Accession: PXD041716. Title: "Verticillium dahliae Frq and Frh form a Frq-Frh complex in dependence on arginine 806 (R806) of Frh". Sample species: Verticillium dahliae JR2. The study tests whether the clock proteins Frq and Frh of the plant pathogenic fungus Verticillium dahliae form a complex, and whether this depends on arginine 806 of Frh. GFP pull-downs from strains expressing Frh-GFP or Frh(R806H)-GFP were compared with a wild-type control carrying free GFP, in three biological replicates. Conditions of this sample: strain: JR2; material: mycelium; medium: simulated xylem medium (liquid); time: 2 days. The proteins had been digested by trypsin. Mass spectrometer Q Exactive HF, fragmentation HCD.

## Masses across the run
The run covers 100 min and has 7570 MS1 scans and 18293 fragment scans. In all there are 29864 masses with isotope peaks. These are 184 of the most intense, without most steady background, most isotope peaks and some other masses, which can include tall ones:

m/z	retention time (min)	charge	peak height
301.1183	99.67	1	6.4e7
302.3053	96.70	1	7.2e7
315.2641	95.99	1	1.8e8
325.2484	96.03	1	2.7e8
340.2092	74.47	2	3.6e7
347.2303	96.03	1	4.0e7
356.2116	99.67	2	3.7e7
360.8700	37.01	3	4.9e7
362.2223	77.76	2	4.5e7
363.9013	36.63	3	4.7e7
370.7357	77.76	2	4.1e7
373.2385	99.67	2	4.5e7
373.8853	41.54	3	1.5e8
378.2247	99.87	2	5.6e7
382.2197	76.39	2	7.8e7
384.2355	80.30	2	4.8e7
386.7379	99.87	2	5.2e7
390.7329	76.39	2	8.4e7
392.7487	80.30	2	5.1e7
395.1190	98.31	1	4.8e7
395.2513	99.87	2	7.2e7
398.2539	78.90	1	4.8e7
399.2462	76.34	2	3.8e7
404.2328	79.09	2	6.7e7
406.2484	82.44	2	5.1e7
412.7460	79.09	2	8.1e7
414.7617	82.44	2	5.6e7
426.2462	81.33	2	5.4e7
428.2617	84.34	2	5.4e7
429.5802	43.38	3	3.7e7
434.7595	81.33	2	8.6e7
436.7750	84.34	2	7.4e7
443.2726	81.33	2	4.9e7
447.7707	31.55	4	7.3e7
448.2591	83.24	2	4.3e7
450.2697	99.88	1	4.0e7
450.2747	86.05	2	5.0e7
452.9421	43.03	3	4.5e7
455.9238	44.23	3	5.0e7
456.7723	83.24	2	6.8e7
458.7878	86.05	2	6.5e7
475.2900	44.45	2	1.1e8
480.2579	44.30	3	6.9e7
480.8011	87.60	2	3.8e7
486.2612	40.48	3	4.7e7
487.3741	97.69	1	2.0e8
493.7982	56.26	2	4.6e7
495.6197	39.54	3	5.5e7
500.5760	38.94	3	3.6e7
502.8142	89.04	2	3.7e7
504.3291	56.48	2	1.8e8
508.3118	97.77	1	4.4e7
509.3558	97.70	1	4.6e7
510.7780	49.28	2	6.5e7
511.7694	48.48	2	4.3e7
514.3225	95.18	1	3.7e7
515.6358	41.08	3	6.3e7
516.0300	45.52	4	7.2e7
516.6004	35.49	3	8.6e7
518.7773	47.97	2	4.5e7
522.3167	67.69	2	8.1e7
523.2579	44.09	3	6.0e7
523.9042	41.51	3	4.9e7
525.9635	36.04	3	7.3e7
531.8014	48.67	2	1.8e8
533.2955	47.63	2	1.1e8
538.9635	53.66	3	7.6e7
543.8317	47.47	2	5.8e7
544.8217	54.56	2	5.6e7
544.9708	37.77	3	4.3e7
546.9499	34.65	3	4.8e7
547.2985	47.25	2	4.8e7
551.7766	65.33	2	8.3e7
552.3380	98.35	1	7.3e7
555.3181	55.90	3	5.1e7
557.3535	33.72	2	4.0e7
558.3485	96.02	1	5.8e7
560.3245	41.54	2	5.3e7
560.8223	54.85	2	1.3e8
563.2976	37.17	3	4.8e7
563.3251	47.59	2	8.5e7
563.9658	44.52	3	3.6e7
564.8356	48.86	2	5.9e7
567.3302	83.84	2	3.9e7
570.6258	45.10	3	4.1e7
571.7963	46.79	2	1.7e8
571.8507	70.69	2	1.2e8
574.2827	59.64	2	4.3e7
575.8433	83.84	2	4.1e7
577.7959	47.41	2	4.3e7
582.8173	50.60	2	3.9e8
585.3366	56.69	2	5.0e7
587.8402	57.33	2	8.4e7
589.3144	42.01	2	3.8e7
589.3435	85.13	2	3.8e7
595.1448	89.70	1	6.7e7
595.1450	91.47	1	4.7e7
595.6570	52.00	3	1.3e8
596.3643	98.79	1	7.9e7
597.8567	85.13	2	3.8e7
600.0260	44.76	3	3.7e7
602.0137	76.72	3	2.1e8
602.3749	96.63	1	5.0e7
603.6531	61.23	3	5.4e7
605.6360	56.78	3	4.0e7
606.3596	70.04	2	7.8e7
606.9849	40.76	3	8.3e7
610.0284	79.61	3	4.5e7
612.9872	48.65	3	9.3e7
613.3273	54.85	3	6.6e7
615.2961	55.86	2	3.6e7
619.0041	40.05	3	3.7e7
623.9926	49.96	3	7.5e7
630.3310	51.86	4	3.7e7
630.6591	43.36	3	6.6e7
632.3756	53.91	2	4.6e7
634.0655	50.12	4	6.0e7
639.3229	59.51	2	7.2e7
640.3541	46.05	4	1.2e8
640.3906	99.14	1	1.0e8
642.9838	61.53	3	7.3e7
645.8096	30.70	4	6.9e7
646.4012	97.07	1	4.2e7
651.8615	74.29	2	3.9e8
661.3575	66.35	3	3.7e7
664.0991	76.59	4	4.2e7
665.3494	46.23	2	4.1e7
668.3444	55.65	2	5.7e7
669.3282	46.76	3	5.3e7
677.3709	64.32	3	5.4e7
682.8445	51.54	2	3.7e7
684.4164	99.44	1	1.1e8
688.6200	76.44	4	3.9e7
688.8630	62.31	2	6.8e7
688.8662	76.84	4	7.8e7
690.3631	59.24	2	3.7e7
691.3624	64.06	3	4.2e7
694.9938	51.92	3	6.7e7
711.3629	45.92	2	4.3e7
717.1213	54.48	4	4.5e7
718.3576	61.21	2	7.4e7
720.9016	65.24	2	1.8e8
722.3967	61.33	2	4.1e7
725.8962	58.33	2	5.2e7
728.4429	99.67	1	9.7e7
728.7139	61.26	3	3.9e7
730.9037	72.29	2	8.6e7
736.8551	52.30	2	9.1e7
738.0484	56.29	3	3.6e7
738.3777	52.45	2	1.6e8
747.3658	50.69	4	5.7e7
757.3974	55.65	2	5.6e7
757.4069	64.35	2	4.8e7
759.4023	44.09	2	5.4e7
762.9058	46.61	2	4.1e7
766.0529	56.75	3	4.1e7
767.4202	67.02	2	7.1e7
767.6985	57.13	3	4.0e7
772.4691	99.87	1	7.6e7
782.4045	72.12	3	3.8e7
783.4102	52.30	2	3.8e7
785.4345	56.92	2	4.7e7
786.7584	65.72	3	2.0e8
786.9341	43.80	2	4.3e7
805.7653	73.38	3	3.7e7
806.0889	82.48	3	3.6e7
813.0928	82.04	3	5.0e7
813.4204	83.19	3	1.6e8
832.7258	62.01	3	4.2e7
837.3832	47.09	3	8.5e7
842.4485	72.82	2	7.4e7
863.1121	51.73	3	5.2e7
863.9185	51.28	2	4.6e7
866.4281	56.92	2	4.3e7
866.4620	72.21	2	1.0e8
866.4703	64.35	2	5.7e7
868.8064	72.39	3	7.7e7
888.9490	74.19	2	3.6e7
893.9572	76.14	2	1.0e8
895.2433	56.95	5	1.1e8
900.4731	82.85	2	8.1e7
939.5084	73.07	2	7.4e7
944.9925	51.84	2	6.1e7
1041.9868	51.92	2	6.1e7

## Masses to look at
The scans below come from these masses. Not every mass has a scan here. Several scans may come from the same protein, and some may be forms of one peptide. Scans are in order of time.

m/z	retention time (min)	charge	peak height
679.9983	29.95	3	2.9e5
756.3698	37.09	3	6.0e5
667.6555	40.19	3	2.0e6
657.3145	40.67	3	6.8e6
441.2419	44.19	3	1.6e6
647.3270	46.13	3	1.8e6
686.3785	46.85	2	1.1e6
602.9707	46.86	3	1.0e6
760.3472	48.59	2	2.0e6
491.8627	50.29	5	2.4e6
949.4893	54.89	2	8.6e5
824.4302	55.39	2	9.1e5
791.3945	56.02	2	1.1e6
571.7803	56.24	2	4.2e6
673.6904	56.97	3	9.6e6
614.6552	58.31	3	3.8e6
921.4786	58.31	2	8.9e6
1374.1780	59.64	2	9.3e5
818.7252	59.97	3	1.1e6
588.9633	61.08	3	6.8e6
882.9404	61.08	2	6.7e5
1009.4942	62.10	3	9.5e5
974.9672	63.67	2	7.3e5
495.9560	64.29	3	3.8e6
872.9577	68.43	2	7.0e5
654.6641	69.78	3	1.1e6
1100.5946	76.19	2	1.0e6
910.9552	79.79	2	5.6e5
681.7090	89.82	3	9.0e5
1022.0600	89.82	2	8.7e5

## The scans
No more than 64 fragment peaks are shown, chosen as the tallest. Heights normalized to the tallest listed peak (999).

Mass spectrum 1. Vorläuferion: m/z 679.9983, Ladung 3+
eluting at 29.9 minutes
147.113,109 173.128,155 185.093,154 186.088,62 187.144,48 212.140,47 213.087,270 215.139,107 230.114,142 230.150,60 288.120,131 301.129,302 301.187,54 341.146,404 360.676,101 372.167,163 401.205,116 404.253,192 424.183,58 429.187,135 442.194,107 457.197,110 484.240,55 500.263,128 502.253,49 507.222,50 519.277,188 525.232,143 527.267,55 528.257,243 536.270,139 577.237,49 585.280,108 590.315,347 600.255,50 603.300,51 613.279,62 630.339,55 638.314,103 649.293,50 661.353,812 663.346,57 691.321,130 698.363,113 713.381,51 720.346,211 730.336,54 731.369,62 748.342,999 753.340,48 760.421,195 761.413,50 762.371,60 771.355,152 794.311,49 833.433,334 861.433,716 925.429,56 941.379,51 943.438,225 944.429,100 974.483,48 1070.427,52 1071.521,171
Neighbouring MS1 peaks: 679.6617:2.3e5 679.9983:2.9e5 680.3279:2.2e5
Call: no reliable match

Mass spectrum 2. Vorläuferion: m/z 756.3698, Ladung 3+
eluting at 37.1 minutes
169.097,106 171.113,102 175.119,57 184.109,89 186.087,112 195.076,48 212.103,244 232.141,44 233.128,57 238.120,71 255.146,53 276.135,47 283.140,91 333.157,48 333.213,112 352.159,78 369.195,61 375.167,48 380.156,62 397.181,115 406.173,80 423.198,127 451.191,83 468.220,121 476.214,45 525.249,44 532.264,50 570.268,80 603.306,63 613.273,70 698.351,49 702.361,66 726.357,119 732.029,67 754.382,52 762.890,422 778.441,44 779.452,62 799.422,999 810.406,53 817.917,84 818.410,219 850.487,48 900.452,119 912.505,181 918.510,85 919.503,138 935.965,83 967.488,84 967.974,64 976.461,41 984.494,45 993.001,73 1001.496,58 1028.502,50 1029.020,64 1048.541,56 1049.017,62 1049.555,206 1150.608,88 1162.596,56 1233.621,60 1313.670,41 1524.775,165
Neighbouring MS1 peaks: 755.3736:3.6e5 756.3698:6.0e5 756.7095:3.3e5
Call: [Carbamidomethyl]-GPANAFQPNYTHLPVAYHGR
Assignment confidence: 60%
Fragment annotation: [(169.097, "internal PA"), (171.113, "internal VA"), (175.119, "y1"), (184.109, "a2"), (186.087, "internal AN"), (212.103, "b2"), (232.141, "y2"), (255.146, "a3"), (276.135, "internal FQ"), (283.140, "b3"), (333.157, "internal NAF"), (369.195, "y3"), (375.167, "internal PNY"), (380.156, "b4-NH3"), (397.181, "b4"), (451.191, "b5-NH3"), (468.220, "b5"), (476.214, "internal PNYT"), (532.264, "y4"), (603.306, "y5"), (613.273, "internal PNYTH"), (702.361, "y6"), (726.357, "internal PNYTHL"), (754.382, "y13-NH3(2+)"), (762.890, "y13(2+)"), (799.422, "y7"), (817.917, "y14-H2O(2+)"), (818.410, "y14-NH3(2+)"), (900.452, "y15(2+)"), (912.505, "y8"), (935.965, "y16(2+)"), (984.494, "y17-NH3(2+)"), (993.001, "y17(2+)"), (1028.502, "y18(2+)"), (1049.555, "y9"), (1150.608, "y10"), (1313.670, "y11"), (1524.775, "y13")]

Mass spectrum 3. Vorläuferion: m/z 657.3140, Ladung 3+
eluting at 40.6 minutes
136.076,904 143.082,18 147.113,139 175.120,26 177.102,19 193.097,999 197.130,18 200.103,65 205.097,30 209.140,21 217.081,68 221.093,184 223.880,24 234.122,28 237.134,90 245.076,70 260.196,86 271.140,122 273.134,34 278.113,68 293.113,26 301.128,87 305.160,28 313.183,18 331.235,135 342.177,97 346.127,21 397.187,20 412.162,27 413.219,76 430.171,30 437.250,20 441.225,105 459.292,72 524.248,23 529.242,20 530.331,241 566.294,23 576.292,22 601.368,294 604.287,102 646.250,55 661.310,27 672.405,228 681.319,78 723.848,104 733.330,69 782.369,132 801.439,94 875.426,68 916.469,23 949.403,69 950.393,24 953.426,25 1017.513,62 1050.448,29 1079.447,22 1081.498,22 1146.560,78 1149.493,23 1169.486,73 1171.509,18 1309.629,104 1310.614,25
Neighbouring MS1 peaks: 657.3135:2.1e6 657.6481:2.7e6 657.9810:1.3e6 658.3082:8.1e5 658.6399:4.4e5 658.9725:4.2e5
Call: GYGFVHYETDEAAAQAIK
Assignment confidence: 99%
Fragment annotation: [(136.076, "immonium Y"), (143.082, "internal AA"), (147.113, "y1"), (177.102, "internal GF-CO"), (193.097, "a2"), (200.103, "internal AQ"), (205.097, "internal GF"), (209.140, "internal VH-CO"), (217.081, "internal TD"), (221.093, "b2"), (237.134, "internal VH"), (245.076, "internal DE"), (260.196, "y2"), (271.140, "internal AAQ"), (273.134, "internal HY-CO"), (278.113, "b3"), (293.113, "internal YE"), (301.128, "internal HY"), (331.235, "y3"), (342.177, "internal AAAQ"), (346.127, "internal ETD"), (412.162, "internal HYE-H2O"), (430.171, "internal HYE"), (441.225, "internal GFVH"), (459.292, "y4"), (524.248, "b5"), (529.242, "internal VHYE"), (530.331, "y5"), (601.368, "y6"), (661.310, "b6"), (672.405, "y7"), (723.848, "y13(2+)"), (801.439, "y8"), (875.426, "y16(2+)"), (916.469, "y9"), (953.426, "b8"), (1017.513, "y10"), (1146.560, "y11"), (1169.486, "b10"), (1309.629, "y12")]

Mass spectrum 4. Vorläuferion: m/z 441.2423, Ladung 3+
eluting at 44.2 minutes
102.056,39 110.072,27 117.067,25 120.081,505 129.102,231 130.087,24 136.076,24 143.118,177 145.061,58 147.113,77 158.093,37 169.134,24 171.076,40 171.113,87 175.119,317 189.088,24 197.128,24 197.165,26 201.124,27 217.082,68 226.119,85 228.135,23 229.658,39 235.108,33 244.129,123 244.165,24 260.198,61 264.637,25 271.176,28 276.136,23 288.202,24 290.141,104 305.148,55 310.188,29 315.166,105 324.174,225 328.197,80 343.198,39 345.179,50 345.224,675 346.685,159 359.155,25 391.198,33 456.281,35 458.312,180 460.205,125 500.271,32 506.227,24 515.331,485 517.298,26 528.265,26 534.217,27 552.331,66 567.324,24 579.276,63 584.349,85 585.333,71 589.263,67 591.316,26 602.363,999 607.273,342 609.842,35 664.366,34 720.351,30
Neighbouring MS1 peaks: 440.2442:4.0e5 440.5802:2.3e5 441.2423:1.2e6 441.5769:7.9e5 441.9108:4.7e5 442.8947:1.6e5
Call: TDKDFISGLGIR
Assignment confidence: 99%
Fragment annotation: [(117.067, "internal SG-CO"), (120.081, "immonium F"), (143.118, "internal GL-CO"), (145.061, "internal SG"), (158.093, "y1-NH3"), (171.113, "internal GL"), (175.119, "y1"), (189.088, "a2"), (201.124, "internal IS"), (217.082, "b2"), (228.135, "internal GLG"), (229.658, "y4(2+)"), (244.129, "internal DK"), (271.176, "y2-NH3"), (288.202, "y2"), (315.166, "internal SGLG"), (328.197, "y3-NH3"), (345.179, "b3"), (345.224, "y3"), (359.155, "internal DKD"), (391.198, "internal KDF"), (458.312, "y4"), (460.205, "b4"), (506.227, "internal DKDF"), (515.331, "y5"), (579.276, "a5"), (584.349, "y6-H2O"), (585.333, "y6-NH3"), (589.263, "b5-H2O"), (602.363, "y6"), (607.273, "b5"), (720.351, "b6")]

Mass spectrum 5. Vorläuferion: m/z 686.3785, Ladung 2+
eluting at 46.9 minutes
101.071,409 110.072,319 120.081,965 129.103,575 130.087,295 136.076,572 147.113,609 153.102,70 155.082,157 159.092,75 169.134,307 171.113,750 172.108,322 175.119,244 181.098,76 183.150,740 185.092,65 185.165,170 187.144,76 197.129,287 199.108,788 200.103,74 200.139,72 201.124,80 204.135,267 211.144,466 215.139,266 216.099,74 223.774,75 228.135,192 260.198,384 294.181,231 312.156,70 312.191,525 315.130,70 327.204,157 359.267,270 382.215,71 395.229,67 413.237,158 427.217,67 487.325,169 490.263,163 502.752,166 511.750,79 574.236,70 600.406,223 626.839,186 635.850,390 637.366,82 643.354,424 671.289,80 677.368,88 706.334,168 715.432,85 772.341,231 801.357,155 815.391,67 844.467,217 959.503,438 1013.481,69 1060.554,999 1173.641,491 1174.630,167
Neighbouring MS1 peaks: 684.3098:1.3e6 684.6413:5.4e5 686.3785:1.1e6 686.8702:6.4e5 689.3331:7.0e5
Call: TPLTDEDIQVLK
Assignment confidence: 99%
Fragment annotation: [(101.071, "immonium Q"), (129.103, "y1-H2O"), (130.087, "y1-NH3"), (147.113, "y1"), (171.113, "a2"), (181.098, "b2-H2O"), (183.150, "internal PL-CO"), (187.144, "internal LT-CO"), (197.129, "internal LT-H2O"), (199.108, "b2"), (200.139, "internal QV-CO"), (211.144, "internal PL"), (215.139, "internal LT"), (228.135, "internal QV"), (260.198, "y2"), (294.181, "b3-H2O"), (312.191, "b3"), (359.267, "y3"), (395.229, "b4-H2O"), (413.237, "b4"), (427.217, "internal PLTD"), (487.325, "y4"), (600.406, "y5"), (626.839, "y11-H2O(2+)"), (635.850, "y11(2+)"), (671.289, "internal PLTDED"), (677.368, "precursor-H2O(2+)"), (715.432, "y6"), (772.341, "b7"), (844.467, "y7"), (959.503, "y8"), (1013.481, "b9"), (1060.554, "y9"), (1173.641, "y10")]

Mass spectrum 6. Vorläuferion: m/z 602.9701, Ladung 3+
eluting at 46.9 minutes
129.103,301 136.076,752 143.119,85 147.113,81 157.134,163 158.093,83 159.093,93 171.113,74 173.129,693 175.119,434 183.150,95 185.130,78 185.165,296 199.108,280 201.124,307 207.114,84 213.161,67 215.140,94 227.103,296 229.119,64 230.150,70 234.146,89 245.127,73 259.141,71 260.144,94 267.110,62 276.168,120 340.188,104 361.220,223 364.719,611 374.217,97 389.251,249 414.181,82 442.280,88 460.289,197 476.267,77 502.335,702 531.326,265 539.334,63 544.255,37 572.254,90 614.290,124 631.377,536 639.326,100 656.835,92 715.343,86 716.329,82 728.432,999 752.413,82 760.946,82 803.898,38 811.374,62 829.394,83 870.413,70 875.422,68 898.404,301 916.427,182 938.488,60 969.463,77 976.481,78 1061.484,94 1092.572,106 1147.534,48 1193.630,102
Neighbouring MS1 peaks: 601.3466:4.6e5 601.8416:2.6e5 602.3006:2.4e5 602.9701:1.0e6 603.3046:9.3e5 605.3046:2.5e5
Call: SLFEHTGGSYPELITR
Assignment confidence: 99%
Fragment annotation: [(136.076, "immonium Y"), (158.093, "y1-NH3"), (173.129, "a2"), (175.119, "y1"), (199.108, "internal PE-CO"), (201.124, "b2"), (215.140, "internal IT"), (227.103, "internal PE"), (259.141, "y2-NH3"), (267.110, "internal EH"), (276.168, "y2"), (340.188, "internal PEL"), (364.719, "y6(2+)"), (389.251, "y3"), (414.181, "internal FEH"), (502.335, "y4"), (614.290, "b5"), (631.377, "y5"), (656.835, "y12-H2O(2+)"), (715.343, "b6"), (728.432, "y6"), (803.898, "y14(2+)"), (811.374, "b8-H2O"), (898.404, "b9-H2O"), (1092.572, "y10")]

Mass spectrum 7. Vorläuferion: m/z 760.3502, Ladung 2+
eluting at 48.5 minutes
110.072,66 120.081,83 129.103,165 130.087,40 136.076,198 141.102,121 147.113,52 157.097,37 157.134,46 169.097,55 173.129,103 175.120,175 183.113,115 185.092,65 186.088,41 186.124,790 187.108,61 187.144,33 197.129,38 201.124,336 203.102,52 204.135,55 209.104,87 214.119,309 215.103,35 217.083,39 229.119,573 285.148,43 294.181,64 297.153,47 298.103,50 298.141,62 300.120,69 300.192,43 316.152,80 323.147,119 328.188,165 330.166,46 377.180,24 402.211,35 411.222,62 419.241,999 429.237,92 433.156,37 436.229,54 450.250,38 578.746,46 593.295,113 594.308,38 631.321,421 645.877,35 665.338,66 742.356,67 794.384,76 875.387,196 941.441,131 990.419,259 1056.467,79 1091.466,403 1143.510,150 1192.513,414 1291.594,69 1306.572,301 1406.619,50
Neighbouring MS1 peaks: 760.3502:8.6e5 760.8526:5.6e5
Call: LDVTTDDEPDPFR
Assignment confidence: 99%
Fragment annotation: [(120.081, "immonium F"), (175.120, "y1"), (185.092, "internal TT-H2O"), (187.108, "internal DV-CO"), (201.124, "a2"), (203.102, "internal TT"), (215.103, "internal DV"), (217.083, "internal TD"), (229.119, "b2"), (298.141, "internal DVT-H2O"), (300.192, "a3"), (316.152, "internal DVT"), (328.188, "b3"), (402.211, "y3-NH3"), (411.222, "b4-H2O"), (419.241, "y3"), (429.237, "b4"), (433.156, "internal TTDD"), (631.321, "y5"), (742.356, "y6-H2O"), (875.387, "y7"), (990.419, "y8"), (1091.466, "y9"), (1192.513, "y10"), (1291.594, "y11"), (1406.619, "y12")]

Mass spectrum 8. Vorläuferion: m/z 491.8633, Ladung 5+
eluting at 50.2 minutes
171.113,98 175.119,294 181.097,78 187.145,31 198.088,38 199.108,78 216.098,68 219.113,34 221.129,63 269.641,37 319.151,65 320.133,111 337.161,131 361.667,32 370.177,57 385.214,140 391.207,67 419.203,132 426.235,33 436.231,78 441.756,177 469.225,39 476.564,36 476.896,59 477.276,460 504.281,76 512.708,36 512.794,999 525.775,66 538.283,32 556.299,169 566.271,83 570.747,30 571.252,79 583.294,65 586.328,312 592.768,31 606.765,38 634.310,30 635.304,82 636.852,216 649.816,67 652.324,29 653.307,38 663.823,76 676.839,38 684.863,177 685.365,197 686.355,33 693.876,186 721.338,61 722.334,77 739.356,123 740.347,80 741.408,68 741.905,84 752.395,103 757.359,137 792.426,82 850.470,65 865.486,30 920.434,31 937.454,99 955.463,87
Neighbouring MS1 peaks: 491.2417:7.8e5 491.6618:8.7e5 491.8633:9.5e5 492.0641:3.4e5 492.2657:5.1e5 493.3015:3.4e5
Call: QAHVFSSPTLNTFAALGRPFHR picked at isotope +1
Assignment confidence: 99%
Fragment annotation: [(171.113, "internal LG"), (175.119, "y1"), (181.097, "internal PT-H2O"), (198.088, "internal NT-H2O"), (199.108, "internal PT"), (216.098, "internal NT"), (219.113, "internal FA"), (319.151, "b3-H2O"), (320.133, "b3-NH3"), (337.161, "b3"), (370.177, "b7-H2O(2+)"), (385.214, "y6(2+)"), (419.203, "b4-NH3"), (426.235, "internal PTLN"), (436.231, "b4"), (441.756, "y7(2+)"), (469.225, "b9-H2O(2+)"), (477.276, "y8(2+)"), (504.281, "y9-NH3(2+)"), (512.794, "y9(2+)"), (525.775, "b10-H2O(2+)"), (556.299, "y4"), (566.271, "b5-NH3"), (583.294, "b5"), (586.328, "y10(2+)"), (636.852, "y11(2+)"), (652.324, "b6-H2O"), (653.307, "b6-NH3"), (684.863, "y12-H2O(2+)"), (685.365, "y12-NH3(2+)"), (693.876, "y12(2+)"), (739.356, "b7-H2O"), (741.408, "y13-H2O(2+)"), (741.905, "y13-NH3(2+)"), (752.395, "y20(3+)"), (757.359, "b7"), (792.426, "y14-NH3(2+)"), (865.486, "y7-NH3"), (937.454, "b9-H2O"), (955.463, "b9")]

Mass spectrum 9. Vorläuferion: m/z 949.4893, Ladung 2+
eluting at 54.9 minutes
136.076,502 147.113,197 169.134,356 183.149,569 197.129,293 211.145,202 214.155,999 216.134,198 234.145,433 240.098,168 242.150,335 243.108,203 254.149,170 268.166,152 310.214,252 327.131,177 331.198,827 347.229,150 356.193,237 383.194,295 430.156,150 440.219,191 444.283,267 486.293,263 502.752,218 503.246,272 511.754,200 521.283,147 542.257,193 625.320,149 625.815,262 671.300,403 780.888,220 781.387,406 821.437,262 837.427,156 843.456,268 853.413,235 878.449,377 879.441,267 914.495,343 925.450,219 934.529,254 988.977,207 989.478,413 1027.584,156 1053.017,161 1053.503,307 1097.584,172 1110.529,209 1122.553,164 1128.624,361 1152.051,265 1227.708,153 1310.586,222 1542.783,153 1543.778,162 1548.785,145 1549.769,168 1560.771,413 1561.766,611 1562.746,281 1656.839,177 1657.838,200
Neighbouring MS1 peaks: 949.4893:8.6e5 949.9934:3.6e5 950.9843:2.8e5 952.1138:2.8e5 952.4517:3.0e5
Call: [Carbamidomethyl]-AINGEEVTLAADNVLPSK
Assignment confidence: 70%
Fragment annotation: [(147.113, "y1"), (214.155, "a2"), (216.134, "y2-H2O"), (234.145, "y2"), (242.150, "b2"), (310.214, "internal VLP"), (331.198, "y3"), (356.193, "b3"), (430.156, "internal NGEE"), (444.283, "y4"), (542.257, "b5"), (671.300, "b6"), (843.456, "y8"), (853.413, "b8-H2O"), (914.495, "y9"), (1027.584, "y10"), (1128.624, "y11"), (1227.708, "y12"), (1542.783, "y15"), (1543.778, "y15 iso1"), (1549.769, "b15-H2O"), (1656.839, "y16"), (1657.838, "y16 iso1")]

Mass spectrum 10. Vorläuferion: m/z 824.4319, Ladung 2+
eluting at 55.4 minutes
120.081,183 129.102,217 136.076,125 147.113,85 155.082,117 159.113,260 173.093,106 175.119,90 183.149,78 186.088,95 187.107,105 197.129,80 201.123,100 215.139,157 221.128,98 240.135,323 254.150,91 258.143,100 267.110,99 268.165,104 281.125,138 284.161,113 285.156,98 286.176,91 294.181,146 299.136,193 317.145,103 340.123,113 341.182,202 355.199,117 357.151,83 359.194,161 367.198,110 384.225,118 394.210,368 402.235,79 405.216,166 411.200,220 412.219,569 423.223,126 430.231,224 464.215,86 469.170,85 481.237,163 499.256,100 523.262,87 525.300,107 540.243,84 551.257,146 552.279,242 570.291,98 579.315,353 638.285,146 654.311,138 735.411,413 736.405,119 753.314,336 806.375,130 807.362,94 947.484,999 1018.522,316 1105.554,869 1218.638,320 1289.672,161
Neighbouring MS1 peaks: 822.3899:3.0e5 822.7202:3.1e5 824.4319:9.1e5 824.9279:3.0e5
Call: GSITAISAPDGVGVEFK
Assignment confidence: 99%
Fragment annotation: [(120.081, "immonium F"), (129.102, "y1-H2O"), (147.113, "y1"), (155.082, "internal TA-H2O"), (173.093, "internal TA"), (197.129, "internal IT-H2O"), (201.123, "internal SI"), (215.139, "internal IT"), (240.135, "b3-H2O"), (258.143, "b3"), (268.165, "internal ITA-H2O"), (286.176, "internal ITA"), (294.181, "y2"), (341.182, "b4-H2O"), (359.194, "b4"), (402.235, "a5"), (405.216, "y3-H2O"), (412.219, "b5-H2O"), (423.223, "y3"), (430.231, "b5"), (525.300, "b6-H2O"), (579.315, "y5"), (735.411, "y7"), (947.484, "y9"), (1018.522, "y10"), (1105.554, "y11"), (1218.638, "y12"), (1289.672, "y13")]

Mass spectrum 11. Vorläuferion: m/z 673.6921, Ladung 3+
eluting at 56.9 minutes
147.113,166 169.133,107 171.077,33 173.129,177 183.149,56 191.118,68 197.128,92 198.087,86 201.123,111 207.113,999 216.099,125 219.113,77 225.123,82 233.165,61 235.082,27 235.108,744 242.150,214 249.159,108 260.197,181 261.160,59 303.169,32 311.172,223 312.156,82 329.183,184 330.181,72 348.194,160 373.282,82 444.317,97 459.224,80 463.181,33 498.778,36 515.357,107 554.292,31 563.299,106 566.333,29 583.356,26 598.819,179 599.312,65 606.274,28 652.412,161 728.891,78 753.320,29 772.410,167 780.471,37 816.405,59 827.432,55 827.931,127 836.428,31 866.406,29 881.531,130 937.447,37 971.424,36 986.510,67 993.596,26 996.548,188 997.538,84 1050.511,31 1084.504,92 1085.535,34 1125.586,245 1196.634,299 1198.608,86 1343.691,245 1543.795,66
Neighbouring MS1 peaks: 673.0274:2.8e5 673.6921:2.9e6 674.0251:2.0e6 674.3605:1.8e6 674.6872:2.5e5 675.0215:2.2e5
Call: AYIQSIFAEDTQHAALLK
Assignment confidence: 99%
Fragment annotation: [(147.113, "y1"), (173.129, "internal SI-CO"), (191.118, "internal FA-CO"), (198.087, "internal QS-H2O"), (201.123, "internal SI"), (207.113, "a2"), (216.099, "internal QS"), (219.113, "internal FA"), (233.165, "internal IF-CO"), (235.108, "b2"), (242.150, "internal IQ"), (260.197, "y2"), (261.160, "internal IF"), (311.172, "internal IQS-H2O"), (329.183, "internal IQS"), (330.181, "b3-H2O"), (348.194, "b3"), (373.282, "y3"), (444.317, "y4"), (459.224, "b4-NH3"), (463.181, "internal FAED"), (498.778, "y9(2+)"), (515.357, "y5"), (554.292, "y10-H2O(2+)"), (563.299, "y10(2+)"), (598.819, "y11(2+)"), (652.412, "y6"), (728.891, "y13(2+)"), (772.410, "y14(2+)"), (780.471, "y7"), (827.432, "y15-H2O(2+)"), (827.931, "y15-NH3(2+)"), (836.428, "y15(2+)"), (881.531, "y8"), (996.548, "y9"), (1125.586, "y10"), (1196.634, "y11"), (1343.691, "y12"), (1543.795, "y14")]

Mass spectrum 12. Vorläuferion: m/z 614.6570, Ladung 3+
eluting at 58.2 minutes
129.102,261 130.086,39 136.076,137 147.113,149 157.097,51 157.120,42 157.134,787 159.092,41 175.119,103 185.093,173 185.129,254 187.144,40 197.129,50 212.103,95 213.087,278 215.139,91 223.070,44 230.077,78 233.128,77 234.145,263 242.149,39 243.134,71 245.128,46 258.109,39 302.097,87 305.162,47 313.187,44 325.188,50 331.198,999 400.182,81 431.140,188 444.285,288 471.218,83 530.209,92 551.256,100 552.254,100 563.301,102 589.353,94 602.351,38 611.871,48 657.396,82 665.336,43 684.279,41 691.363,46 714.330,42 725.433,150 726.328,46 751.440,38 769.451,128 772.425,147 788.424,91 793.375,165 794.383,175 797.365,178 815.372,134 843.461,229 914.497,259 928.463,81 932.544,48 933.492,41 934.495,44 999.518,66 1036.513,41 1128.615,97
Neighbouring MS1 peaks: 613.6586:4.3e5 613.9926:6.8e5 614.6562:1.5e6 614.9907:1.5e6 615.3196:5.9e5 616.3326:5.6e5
Call: AIN[Deamidated]GEEVTLAADNVLPSK
Assignment confidence: 90%
Fragment annotation: [(129.102, "y1-H2O"), (130.086, "y1-NH3"), (147.113, "y1"), (157.097, "y3-H2O(2+)"), (157.134, "a2"), (185.093, "internal PS"), (185.129, "b2"), (187.144, "internal TL-CO"), (197.129, "internal TL-H2O"), (215.139, "internal TL"), (230.077, "internal DN"), (234.145, "y2"), (258.109, "internal AAD"), (302.097, "internal N[Deamidated]GE"), (313.187, "y3-H2O"), (331.198, "y3"), (400.182, "internal ADNV"), (431.140, "internal N[Deamidated]GEE"), (444.285, "y4"), (657.396, "y6"), (714.330, "b7"), (772.425, "y7"), (797.365, "b8-H2O"), (815.372, "b8"), (843.461, "y8"), (914.497, "y9"), (928.463, "b9"), (1128.615, "y11")]

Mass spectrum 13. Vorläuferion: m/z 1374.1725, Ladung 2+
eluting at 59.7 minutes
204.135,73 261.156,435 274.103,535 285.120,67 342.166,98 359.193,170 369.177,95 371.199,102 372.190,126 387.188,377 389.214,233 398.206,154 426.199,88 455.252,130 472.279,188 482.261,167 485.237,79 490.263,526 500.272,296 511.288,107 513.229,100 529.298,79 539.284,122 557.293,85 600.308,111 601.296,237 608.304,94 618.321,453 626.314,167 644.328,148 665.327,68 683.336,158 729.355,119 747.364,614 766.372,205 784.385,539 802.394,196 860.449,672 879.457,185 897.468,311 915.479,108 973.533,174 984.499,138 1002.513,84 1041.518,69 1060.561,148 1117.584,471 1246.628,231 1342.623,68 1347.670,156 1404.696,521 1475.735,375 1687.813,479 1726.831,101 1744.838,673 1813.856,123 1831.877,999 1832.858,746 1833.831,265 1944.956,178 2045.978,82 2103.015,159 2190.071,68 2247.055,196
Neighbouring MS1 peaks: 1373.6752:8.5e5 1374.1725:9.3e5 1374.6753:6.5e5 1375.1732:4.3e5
Call: TGDLLGSGTISGPDAGTEGSILEQTQGGK picked at isotope +1
Assignment confidence: 99%
Fragment annotation: [(204.135, "y2"), (261.156, "y3"), (274.103, "b3"), (359.193, "a4"), (369.177, "b4-H2O"), (372.190, "y4-NH3"), (387.188, "b4"), (389.214, "y4"), (472.279, "a5"), (482.261, "b5-H2O"), (490.263, "y5"), (500.272, "b5"), (529.298, "a6"), (539.284, "b6-H2O"), (557.293, "b6"), (600.308, "y6-H2O"), (601.296, "y6-NH3"), (618.321, "y6"), (626.314, "b7-H2O"), (644.328, "b7"), (683.336, "b8-H2O"), (729.355, "y7-H2O"), (747.364, "y7"), (784.385, "b9-H2O"), (802.394, "b9"), (860.449, "y8"), (897.468, "b10-H2O"), (915.479, "b10"), (973.533, "y9"), (984.499, "b11-H2O"), (1002.513, "b11"), (1041.518, "b12-H2O"), (1060.561, "y10"), (1117.584, "y11"), (1246.628, "y12"), (1347.670, "y13"), (1404.696, "y14"), (1475.735, "y15"), (1687.813, "y17"), (1726.831, "y18-H2O"), (1744.838, "y18"), (1813.856, "y19-H2O"), (1831.877, "y19"), (1944.956, "y20"), (2103.015, "y22"), (2190.071, "y23")]

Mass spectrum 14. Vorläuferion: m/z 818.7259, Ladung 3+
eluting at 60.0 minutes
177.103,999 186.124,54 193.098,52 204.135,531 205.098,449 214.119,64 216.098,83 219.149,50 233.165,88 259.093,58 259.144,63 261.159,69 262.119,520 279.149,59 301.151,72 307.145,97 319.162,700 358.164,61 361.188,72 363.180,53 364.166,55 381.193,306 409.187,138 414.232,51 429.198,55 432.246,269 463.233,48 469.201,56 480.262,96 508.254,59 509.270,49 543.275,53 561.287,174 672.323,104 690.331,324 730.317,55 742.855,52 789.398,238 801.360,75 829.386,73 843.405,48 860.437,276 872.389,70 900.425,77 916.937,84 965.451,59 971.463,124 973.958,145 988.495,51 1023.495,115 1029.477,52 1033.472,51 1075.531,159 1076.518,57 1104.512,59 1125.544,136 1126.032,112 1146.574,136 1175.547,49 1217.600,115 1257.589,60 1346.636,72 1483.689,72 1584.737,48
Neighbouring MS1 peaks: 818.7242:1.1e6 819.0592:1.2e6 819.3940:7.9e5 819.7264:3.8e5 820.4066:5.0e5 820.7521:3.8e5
Call: GFGFVNFTTHEAASQAVEELN[Deamidated]GK
Assignment confidence: 99%
Fragment annotation: [(177.103, "a2"), (186.124, "y2-H2O"), (204.135, "y2"), (205.098, "b2"), (214.119, "internal VN"), (216.098, "internal SQ"), (259.093, "internal EE"), (262.119, "b3"), (301.151, "y3-H2O"), (319.162, "y3"), (358.164, "internal VEE"), (361.188, "internal FVN"), (381.193, "a4"), (409.187, "b4"), (414.232, "y4-H2O"), (429.198, "internal AVEE"), (432.246, "y4"), (480.262, "a5"), (508.254, "b5"), (543.275, "y5-H2O"), (561.287, "y5"), (672.323, "y6-H2O"), (690.331, "y6"), (789.398, "y7"), (843.405, "y16(2+)"), (860.437, "y8"), (916.937, "y17(2+)"), (965.451, "y18-NH3(2+)"), (971.463, "b9"), (973.958, "y18(2+)"), (988.495, "y9"), (1023.495, "y19(2+)"), (1075.531, "y10"), (1125.544, "y21(2+)"), (1126.032, "b21(2+)"), (1146.574, "y11"), (1217.600, "y12"), (1346.636, "y13"), (1483.689, "y14"), (1584.737, "y15")]

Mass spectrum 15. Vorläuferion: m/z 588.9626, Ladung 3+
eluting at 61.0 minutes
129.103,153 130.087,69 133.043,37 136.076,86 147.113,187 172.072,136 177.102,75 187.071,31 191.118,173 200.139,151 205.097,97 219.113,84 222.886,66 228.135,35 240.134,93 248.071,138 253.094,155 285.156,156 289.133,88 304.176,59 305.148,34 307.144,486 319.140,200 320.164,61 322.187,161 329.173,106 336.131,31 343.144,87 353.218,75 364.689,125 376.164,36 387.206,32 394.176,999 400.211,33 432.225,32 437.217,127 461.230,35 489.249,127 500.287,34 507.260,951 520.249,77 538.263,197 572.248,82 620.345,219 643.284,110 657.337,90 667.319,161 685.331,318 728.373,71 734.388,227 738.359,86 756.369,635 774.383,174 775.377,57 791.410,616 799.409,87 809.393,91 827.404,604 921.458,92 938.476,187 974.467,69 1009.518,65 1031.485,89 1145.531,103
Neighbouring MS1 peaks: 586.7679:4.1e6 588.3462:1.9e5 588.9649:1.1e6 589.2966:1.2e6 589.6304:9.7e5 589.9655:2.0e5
Call: ALHDTFAAFGNILSC[Carbamidomethyl]K
Assignment confidence: 99%
Fragment annotation: [(129.103, "y1-H2O"), (130.087, "y1-NH3"), (133.043, "immonium C(cam)"), (147.113, "y1"), (172.072, "internal GN"), (177.102, "internal FG-CO"), (200.139, "internal NI-CO"), (205.097, "internal FG"), (219.113, "b4(2+)"), (228.135, "internal NI"), (248.071, "internal SC[Carbamidomethyl]"), (253.094, "internal HD"), (285.156, "internal GNI"), (289.133, "y2-H2O"), (304.176, "b3-H2O"), (307.144, "y2"), (319.140, "internal FGN"), (320.164, "internal TFA"), (322.187, "b3"), (376.164, "y3-H2O"), (387.206, "y7-H2O(2+)"), (394.176, "y3"), (432.225, "internal FGNI"), (437.217, "b4"), (461.230, "y8-NH3(2+)"), (489.249, "y4-H2O"), (507.260, "y4"), (520.249, "b5-H2O"), (538.263, "b5"), (620.345, "y5"), (657.337, "a6"), (667.319, "b6-H2O"), (685.331, "b6"), (728.373, "a7"), (734.388, "y6"), (738.359, "b7-H2O"), (756.369, "b7"), (774.383, "y7-NH3"), (791.410, "y7"), (799.409, "a8"), (809.393, "b8-H2O"), (827.404, "b8"), (921.458, "y8-NH3"), (938.476, "y8"), (974.467, "b9"), (1009.518, "y9"), (1031.485, "b10"), (1145.531, "b11")]

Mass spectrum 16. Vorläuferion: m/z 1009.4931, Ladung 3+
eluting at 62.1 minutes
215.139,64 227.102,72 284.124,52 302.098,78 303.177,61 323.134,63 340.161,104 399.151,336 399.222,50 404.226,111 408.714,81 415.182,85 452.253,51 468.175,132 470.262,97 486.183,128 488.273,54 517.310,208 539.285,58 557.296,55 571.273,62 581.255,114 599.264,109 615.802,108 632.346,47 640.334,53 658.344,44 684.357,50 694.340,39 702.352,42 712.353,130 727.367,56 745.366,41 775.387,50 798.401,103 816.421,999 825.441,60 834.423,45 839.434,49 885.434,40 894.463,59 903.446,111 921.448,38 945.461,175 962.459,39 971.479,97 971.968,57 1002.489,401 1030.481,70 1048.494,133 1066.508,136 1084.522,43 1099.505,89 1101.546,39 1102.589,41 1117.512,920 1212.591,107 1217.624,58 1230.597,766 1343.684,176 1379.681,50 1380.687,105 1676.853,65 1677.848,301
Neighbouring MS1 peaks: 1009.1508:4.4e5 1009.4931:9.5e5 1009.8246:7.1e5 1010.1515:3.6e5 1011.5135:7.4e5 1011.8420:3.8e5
Call: TLTTASTSASYPEGDSLILN[Deamidated]GEPSDITGAR picked at isotope +1
Assignment confidence: 90%
Fragment annotation: [(215.139, "b2"), (227.102, "internal PE"), (284.124, "internal PEG"), (302.098, "internal EGD"), (303.177, "y3"), (399.151, "internal PEGD"), (399.222, "b4-H2O"), (404.226, "y4"), (408.714, "y8(2+)"), (415.182, "internal LN[Deamidated]GE"), (470.262, "b5-H2O"), (486.183, "internal PEGDS"), (488.273, "b5"), (517.310, "y5"), (557.296, "b6-H2O"), (571.273, "internal PSDITG"), (599.264, "internal PEGDSL"), (615.802, "y12(2+)"), (658.344, "b7-H2O"), (745.366, "b8-H2O"), (816.421, "y8"), (834.423, "b9"), (903.446, "b10-H2O"), (921.448, "b10"), (945.461, "y9"), (962.459, "y19-H2O(2+)"), (971.479, "y19(2+)"), (1002.489, "y10"), (1066.508, "b11-H2O"), (1084.522, "b11"), (1099.505, "y11-H2O"), (1117.512, "y11"), (1212.591, "y12-H2O"), (1230.597, "y12"), (1343.684, "y13")]

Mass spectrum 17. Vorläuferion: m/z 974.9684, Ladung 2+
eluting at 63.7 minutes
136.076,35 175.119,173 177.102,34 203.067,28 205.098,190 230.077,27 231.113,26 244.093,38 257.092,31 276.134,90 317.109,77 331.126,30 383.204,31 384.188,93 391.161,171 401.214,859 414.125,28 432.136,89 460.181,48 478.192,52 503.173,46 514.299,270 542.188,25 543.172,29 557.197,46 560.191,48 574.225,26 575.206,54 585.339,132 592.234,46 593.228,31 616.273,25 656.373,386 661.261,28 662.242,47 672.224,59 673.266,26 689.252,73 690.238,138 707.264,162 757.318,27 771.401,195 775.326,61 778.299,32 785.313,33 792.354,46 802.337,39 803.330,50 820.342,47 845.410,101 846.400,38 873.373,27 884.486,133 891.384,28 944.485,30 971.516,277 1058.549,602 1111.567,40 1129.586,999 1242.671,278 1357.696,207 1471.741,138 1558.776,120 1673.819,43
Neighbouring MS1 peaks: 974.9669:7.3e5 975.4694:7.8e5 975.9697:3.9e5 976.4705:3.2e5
Call: FGADSNDIASSLDAALPER
Assignment confidence: 99%
Fragment annotation: [(175.119, "y1"), (177.102, "a2"), (203.067, "internal DS"), (205.098, "b2"), (230.077, "internal ND"), (244.093, "internal GAD"), (276.134, "b3"), (317.109, "internal DSN"), (331.126, "internal GADS"), (383.204, "y3-H2O"), (384.188, "y3-NH3"), (391.161, "b4"), (401.214, "y3"), (432.136, "internal DSND"), (460.181, "b5-H2O"), (478.192, "b5"), (514.299, "y4"), (574.225, "b6-H2O"), (575.206, "b6-NH3"), (585.339, "y5"), (592.234, "b6"), (656.373, "y6"), (689.252, "b7-H2O"), (690.238, "b7-NH3"), (707.264, "b7"), (771.401, "y7"), (792.354, "a8"), (802.337, "b8-H2O"), (820.342, "b8"), (873.373, "b9-H2O"), (884.486, "y8"), (891.384, "b9"), (971.516, "y9"), (1058.549, "y10"), (1111.567, "y11-H2O"), (1129.586, "y11"), (1242.671, "y12"), (1357.696, "y13"), (1471.741, "y14"), (1558.776, "y15")]

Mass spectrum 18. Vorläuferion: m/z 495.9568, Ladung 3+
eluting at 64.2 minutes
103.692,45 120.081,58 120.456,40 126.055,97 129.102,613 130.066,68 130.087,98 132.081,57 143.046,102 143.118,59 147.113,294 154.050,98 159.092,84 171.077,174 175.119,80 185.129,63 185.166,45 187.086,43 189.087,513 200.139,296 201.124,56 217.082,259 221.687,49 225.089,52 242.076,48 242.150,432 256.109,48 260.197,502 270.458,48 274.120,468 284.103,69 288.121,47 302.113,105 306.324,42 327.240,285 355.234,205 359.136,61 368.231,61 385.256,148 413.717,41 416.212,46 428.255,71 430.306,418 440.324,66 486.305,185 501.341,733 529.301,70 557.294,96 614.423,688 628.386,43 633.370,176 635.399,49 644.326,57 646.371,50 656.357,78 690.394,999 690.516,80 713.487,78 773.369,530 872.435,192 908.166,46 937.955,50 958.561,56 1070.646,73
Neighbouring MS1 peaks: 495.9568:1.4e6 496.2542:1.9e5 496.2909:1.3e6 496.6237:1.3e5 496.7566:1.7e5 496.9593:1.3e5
Call: SEAKLDEVLAGILK
Assignment confidence: 99%
Fragment annotation: [(129.102, "y1-H2O"), (130.087, "y1-NH3"), (147.113, "y1"), (185.129, "internal LA"), (189.087, "a2"), (200.139, "internal AK"), (217.082, "b2"), (242.150, "internal LAG"), (260.197, "y2"), (288.121, "b3"), (355.234, "internal LAGI"), (416.212, "b4"), (430.306, "y4"), (501.341, "y5"), (529.301, "b5"), (557.294, "b11(2+)"), (614.423, "y6"), (635.399, "y12(2+)"), (644.326, "b6"), (713.487, "y7"), (773.369, "b7"), (872.435, "b8"), (1070.646, "y10")]

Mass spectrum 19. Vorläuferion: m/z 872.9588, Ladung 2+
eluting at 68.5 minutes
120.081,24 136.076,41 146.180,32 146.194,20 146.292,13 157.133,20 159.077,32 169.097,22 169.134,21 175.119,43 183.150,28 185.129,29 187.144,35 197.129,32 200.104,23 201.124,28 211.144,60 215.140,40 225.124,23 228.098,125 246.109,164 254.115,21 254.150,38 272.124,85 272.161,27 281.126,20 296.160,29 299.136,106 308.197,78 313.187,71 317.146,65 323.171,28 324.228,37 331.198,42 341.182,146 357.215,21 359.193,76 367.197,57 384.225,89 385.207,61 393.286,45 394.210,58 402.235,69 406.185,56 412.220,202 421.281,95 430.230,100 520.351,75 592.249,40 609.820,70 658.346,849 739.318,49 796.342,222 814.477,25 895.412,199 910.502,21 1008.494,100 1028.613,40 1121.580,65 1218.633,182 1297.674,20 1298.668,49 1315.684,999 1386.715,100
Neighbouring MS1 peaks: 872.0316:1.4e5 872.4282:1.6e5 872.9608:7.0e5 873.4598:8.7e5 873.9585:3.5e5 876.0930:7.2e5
Call: SGTLAPPLIVGFGEAC[Carbamidomethyl]R
Assignment confidence: 99%
Fragment annotation: [(120.081, "immonium F"), (157.133, "internal LA-CO"), (159.077, "internal GT"), (169.097, "internal AP"), (175.119, "y1"), (183.150, "internal PL-CO"), (185.129, "internal LA"), (187.144, "internal TL-CO"), (197.129, "internal TL-H2O"), (211.144, "internal PL"), (215.140, "internal TL"), (228.098, "b3-H2O"), (246.109, "b3"), (254.150, "internal GTL-H2O"), (272.161, "internal GTL"), (308.197, "internal PPL"), (324.228, "internal PLI"), (331.198, "a4"), (341.182, "b4-H2O"), (359.193, "b4"), (402.235, "a5"), (406.185, "y3"), (412.220, "b5-H2O"), (421.281, "internal PPLI"), (430.230, "b5"), (520.351, "internal PPLIV"), (592.249, "y5"), (609.820, "y11(2+)"), (658.346, "y12(2+)"), (739.318, "y6"), (796.342, "y7"), (895.412, "y8"), (1008.494, "y9"), (1121.580, "y10"), (1218.633, "y11"), (1297.674, "y12-H2O"), (1298.668, "y12-NH3"), (1315.684, "y12"), (1386.715, "y13")]

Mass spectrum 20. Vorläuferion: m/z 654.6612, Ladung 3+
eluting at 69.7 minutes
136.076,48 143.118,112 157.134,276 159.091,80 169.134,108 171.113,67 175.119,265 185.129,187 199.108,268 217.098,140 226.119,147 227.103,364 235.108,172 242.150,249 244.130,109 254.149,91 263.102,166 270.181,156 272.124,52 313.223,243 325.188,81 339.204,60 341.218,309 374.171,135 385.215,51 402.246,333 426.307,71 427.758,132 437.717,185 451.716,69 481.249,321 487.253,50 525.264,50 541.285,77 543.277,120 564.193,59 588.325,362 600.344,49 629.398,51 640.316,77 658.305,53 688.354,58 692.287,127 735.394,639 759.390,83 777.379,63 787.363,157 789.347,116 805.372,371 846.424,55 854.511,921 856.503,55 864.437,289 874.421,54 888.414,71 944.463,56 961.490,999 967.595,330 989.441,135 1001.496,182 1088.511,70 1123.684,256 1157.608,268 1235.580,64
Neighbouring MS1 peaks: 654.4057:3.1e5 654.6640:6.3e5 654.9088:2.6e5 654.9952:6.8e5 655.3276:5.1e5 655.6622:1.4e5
Call: FDGEDKIPVPEFWGGLR
Assignment confidence: 99%
Fragment annotation: [(143.118, "internal GL-CO"), (159.091, "immonium W"), (171.113, "internal GL"), (175.119, "y1"), (199.108, "internal PE-CO"), (227.103, "internal PE"), (235.108, "a2"), (244.130, "internal DK"), (263.102, "b2"), (374.171, "internal PEF"), (402.246, "y4"), (451.716, "b8(2+)"), (481.249, "y8(2+)"), (564.193, "b5"), (588.325, "y5"), (692.287, "b6"), (735.394, "y6"), (777.379, "a7"), (787.363, "b7-H2O"), (805.372, "b7"), (846.424, "y7-H2O"), (864.437, "y7"), (944.463, "y8-NH3"), (961.490, "y8"), (1001.496, "b9"), (1157.608, "y10")]

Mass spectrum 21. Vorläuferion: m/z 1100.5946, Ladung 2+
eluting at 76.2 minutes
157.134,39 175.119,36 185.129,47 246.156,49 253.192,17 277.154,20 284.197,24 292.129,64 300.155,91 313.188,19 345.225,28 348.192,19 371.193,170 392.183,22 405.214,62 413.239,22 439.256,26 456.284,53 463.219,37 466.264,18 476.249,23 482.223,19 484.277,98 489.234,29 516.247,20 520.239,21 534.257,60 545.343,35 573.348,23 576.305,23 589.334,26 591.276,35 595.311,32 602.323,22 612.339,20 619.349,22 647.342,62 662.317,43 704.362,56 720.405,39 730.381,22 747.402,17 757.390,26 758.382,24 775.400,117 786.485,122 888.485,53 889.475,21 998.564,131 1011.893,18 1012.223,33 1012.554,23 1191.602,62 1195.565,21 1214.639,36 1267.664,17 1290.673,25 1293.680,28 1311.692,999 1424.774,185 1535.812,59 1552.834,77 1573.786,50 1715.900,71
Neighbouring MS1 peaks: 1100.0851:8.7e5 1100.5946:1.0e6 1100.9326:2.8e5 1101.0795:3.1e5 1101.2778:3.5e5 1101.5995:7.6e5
Call: AIADLYQLPDTPDQLSLVAR picked at isotope +1
Assignment confidence: 98%
Fragment annotation: [(157.134, "a2"), (175.119, "y1"), (185.129, "b2"), (246.156, "y2"), (277.154, "internal LY"), (284.197, "internal LVA"), (292.129, "internal YQ"), (300.155, "internal IAD"), (345.225, "y3"), (371.193, "b4"), (392.183, "internal DLY"), (405.214, "internal LYQ"), (413.239, "internal IADL"), (456.284, "a5"), (463.219, "internal ADLY"), (466.264, "b5-H2O"), (484.277, "b5"), (520.239, "internal DLYQ"), (545.343, "y5"), (619.349, "a6"), (647.342, "b6"), (747.402, "a7"), (757.390, "b7-H2O"), (775.400, "b7"), (786.485, "y7"), (888.485, "b8"), (998.564, "y9"), (1214.639, "y11"), (1293.680, "y12-H2O"), (1311.692, "y12"), (1424.774, "y13"), (1535.812, "y14-NH3"), (1552.834, "y14"), (1715.900, "y15")]

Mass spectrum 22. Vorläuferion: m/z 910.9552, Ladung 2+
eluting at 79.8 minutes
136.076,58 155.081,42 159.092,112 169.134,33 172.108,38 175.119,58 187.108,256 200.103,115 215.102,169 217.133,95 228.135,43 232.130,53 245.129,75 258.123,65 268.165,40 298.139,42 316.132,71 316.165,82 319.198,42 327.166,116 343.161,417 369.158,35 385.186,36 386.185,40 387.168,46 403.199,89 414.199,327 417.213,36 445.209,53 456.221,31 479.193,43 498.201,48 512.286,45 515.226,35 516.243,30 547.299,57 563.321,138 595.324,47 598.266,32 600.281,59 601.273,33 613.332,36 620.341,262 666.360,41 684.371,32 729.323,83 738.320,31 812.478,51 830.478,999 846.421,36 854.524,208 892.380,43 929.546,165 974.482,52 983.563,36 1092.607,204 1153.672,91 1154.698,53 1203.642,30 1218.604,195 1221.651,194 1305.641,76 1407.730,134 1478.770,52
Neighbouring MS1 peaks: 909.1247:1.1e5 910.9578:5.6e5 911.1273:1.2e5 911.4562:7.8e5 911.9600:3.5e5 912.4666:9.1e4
Call: DVQAWEYVPLGPFTAK
Assignment confidence: 90%
Fragment annotation: [(136.076, "immonium Y"), (155.081, "internal GP"), (159.092, "immonium W"), (172.108, "internal QA-CO"), (187.108, "a2"), (200.103, "internal QA"), (215.102, "b2"), (217.133, "internal PF-CO"), (228.135, "internal VQ"), (245.129, "internal PF"), (258.123, "internal AW"), (268.165, "internal PLG"), (319.198, "y3"), (343.161, "b3"), (369.158, "internal AWE-H2O"), (386.185, "internal QAW"), (387.168, "internal AWE"), (403.199, "internal GPFT"), (414.199, "b4"), (417.213, "internal PFTA"), (479.193, "internal WEY"), (512.286, "internal PLGPF"), (515.226, "internal QAWE"), (563.321, "y5"), (600.281, "b5"), (613.332, "internal PLGPFT"), (620.341, "y6"), (729.323, "b6"), (830.478, "y8"), (892.380, "b7"), (929.546, "y9"), (1092.607, "y10"), (1203.642, "y11-H2O"), (1221.651, "y11"), (1407.730, "y12"), (1478.770, "y13")]

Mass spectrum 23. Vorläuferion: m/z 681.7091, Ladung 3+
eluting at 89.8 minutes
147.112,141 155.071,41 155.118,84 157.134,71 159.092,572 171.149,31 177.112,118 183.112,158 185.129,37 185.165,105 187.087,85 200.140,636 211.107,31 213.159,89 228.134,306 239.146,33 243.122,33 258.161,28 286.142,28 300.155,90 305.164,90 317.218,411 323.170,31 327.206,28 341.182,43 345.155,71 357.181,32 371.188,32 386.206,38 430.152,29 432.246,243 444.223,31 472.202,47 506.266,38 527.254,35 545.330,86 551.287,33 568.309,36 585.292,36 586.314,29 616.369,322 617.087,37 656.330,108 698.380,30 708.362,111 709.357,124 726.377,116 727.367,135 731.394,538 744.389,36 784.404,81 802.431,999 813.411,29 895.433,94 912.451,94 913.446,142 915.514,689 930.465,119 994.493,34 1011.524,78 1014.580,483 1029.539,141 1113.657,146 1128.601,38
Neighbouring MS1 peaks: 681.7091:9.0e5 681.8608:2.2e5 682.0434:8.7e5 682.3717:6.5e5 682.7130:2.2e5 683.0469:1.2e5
Call: NLGTSISAWVVLADALDGIK
Assignment confidence: 99%
Fragment annotation: [(147.112, "y1"), (157.134, "internal LA-CO"), (159.092, "immonium W"), (185.129, "internal LA"), (185.165, "internal VL-CO"), (200.140, "a2"), (211.107, "b2-NH3"), (213.159, "internal VL"), (228.134, "b2"), (286.142, "internal LDG"), (300.155, "internal LAD"), (317.218, "y3"), (345.155, "internal SAW"), (386.206, "b4"), (432.246, "y4"), (444.223, "internal SAWV"), (545.330, "y5"), (568.309, "b6-H2O"), (586.314, "b6"), (616.369, "y6"), (656.330, "b7-NH3"), (726.377, "b8-H2O"), (727.367, "b8-NH3"), (731.394, "y7"), (744.389, "b8"), (802.431, "y8"), (912.451, "b9-H2O"), (913.446, "b9-NH3"), (915.514, "y9"), (930.465, "b9"), (1011.524, "b10-H2O"), (1014.580, "y10"), (1029.539, "b10"), (1113.657, "y11"), (1128.601, "b11")]

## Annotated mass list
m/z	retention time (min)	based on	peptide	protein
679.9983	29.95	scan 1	unknown	-
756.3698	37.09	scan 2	[Carbamidomethyl]-GPANAFQPNYTHLPVAYHGR (uncertain)	Fumarylacetoacetase (A0AA44WKB7), if the peptide is right
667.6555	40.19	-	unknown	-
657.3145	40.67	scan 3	GYGFVHYETDEAAAQAIK	Polyadenylate-binding protein (A0A444RXF7)
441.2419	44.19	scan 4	TDKDFISGLGIR	YetA (A0A2J8F842)
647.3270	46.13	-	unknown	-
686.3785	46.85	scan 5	TPLTDEDIQVLK	26S proteasome regulatory subunit 7 homolog (A0A2J8CVQ2)
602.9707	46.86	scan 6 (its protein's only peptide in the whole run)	SLFEHTGGSYPELITR	GTP cyclohydrolase II (A0AA44WJJ8) (rests on one peptide)
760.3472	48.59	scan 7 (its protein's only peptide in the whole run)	LDVTTDDEPDPFR	Bromodomain-containing factor 1 (A0A444RUR9) (rests on one peptide)
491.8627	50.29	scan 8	QAHVFSSPTLNTFAALGRPFHR picked at isotope +1	Fumarylacetoacetase (A0AA44WKB7)
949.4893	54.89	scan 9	[Carbamidomethyl]-AINGEEVTLAADNVLPSK (uncertain)	Thioredoxin domain-containing protein (A0A2J8CVA9), if the peptide is right
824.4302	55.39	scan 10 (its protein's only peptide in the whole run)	GSITAISAPDGVGVEFK	superoxide dismutase (A0A2J8EM63) (rests on one peptide)
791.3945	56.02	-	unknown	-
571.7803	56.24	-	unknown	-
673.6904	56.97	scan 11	AYIQSIFAEDTQHAALLK	Fumarylacetoacetase (A0AA44WKB7)
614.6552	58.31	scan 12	AIN[Deamidated]GEEVTLAADNVLPSK	Thioredoxin domain-containing protein (A0A2J8CVA9)
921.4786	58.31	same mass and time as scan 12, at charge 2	AIN[Deamidated]GEEVTLAADNVLPSK	Thioredoxin domain-containing protein (A0A2J8CVA9)
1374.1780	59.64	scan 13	TGDLLGSGTISGPDAGTEGSILEQTQGGK picked at isotope +1	Fumarylacetoacetase (A0AA44WKB7)
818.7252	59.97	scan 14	GFGFVNFTTHEAASQAVEELN[Deamidated]GK	Polyadenylate-binding protein (A0A444RXF7)
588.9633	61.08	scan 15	ALHDTFAAFGNILSC[Carbamidomethyl]K	Polyadenylate-binding protein (A0A444RXF7)
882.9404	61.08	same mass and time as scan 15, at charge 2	ALHDTFAAFGNILSC[Carbamidomethyl]K	Polyadenylate-binding protein (A0A444RXF7)
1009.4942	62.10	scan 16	TLTTASTSASYPEGDSLILN[Deamidated]GEPSDITGAR picked at isotope +1	Diphosphomevalonate decarboxylase (A0AA44WMP4)
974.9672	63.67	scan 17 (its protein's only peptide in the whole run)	FGADSNDIASSLDAALPER	SAP domain-containing protein (A0A444S6C8) (rests on one peptide)
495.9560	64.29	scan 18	SEAKLDEVLAGILK	Diphosphomevalonate decarboxylase (A0AA44WMP4)
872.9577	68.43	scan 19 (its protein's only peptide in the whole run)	SGTLAPPLIVGFGEAC[Carbamidomethyl]R	cysteine desulfurase (A0A2J8FR85) (rests on one peptide)
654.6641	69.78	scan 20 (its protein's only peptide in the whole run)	FDGEDKIPVPEFWGGLR	pyridoxal 5'-phosphate synthase (A0AA44WNL4) (rests on one peptide)
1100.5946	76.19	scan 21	AIADLYQLPDTPDQLSLVAR picked at isotope +1	Diphosphomevalonate decarboxylase (A0AA44WMP4)
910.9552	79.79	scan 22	DVQAWEYVPLGPFTAK	Fumarylacetoacetase (A0AA44WKB7)
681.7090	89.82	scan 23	NLGTSISAWVVLADALDGIK	Fumarylacetoacetase (A0AA44WKB7)
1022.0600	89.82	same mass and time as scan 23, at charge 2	NLGTSISAWVVLADALDGIK	Fumarylacetoacetase (A0AA44WKB7)

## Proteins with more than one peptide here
- Scans 3, 14 and 15: 3 peptides of Polyadenylate-binding protein (VDGE_01629, A0A444RXF7). These scans cover residues 198-213, 224-241 and 317-339 of its 801 residues.
- Scans 8, 11, 13, 22 and 23: 5 peptides of Fumarylacetoacetase (BJF96_g5660, A0AA44WKB7). These scans cover residues 65-86, 90-107, 251-286 and 355-383 of its 432 residues. Scan 2 may belong here too.
- Scans 16, 18 and 21: 3 peptides of Diphosphomevalonate decarboxylase (BJF96_g3109, A0AA44WMP4). These scans cover residues 49-78, 135-154 and 346-359 of its 391 residues.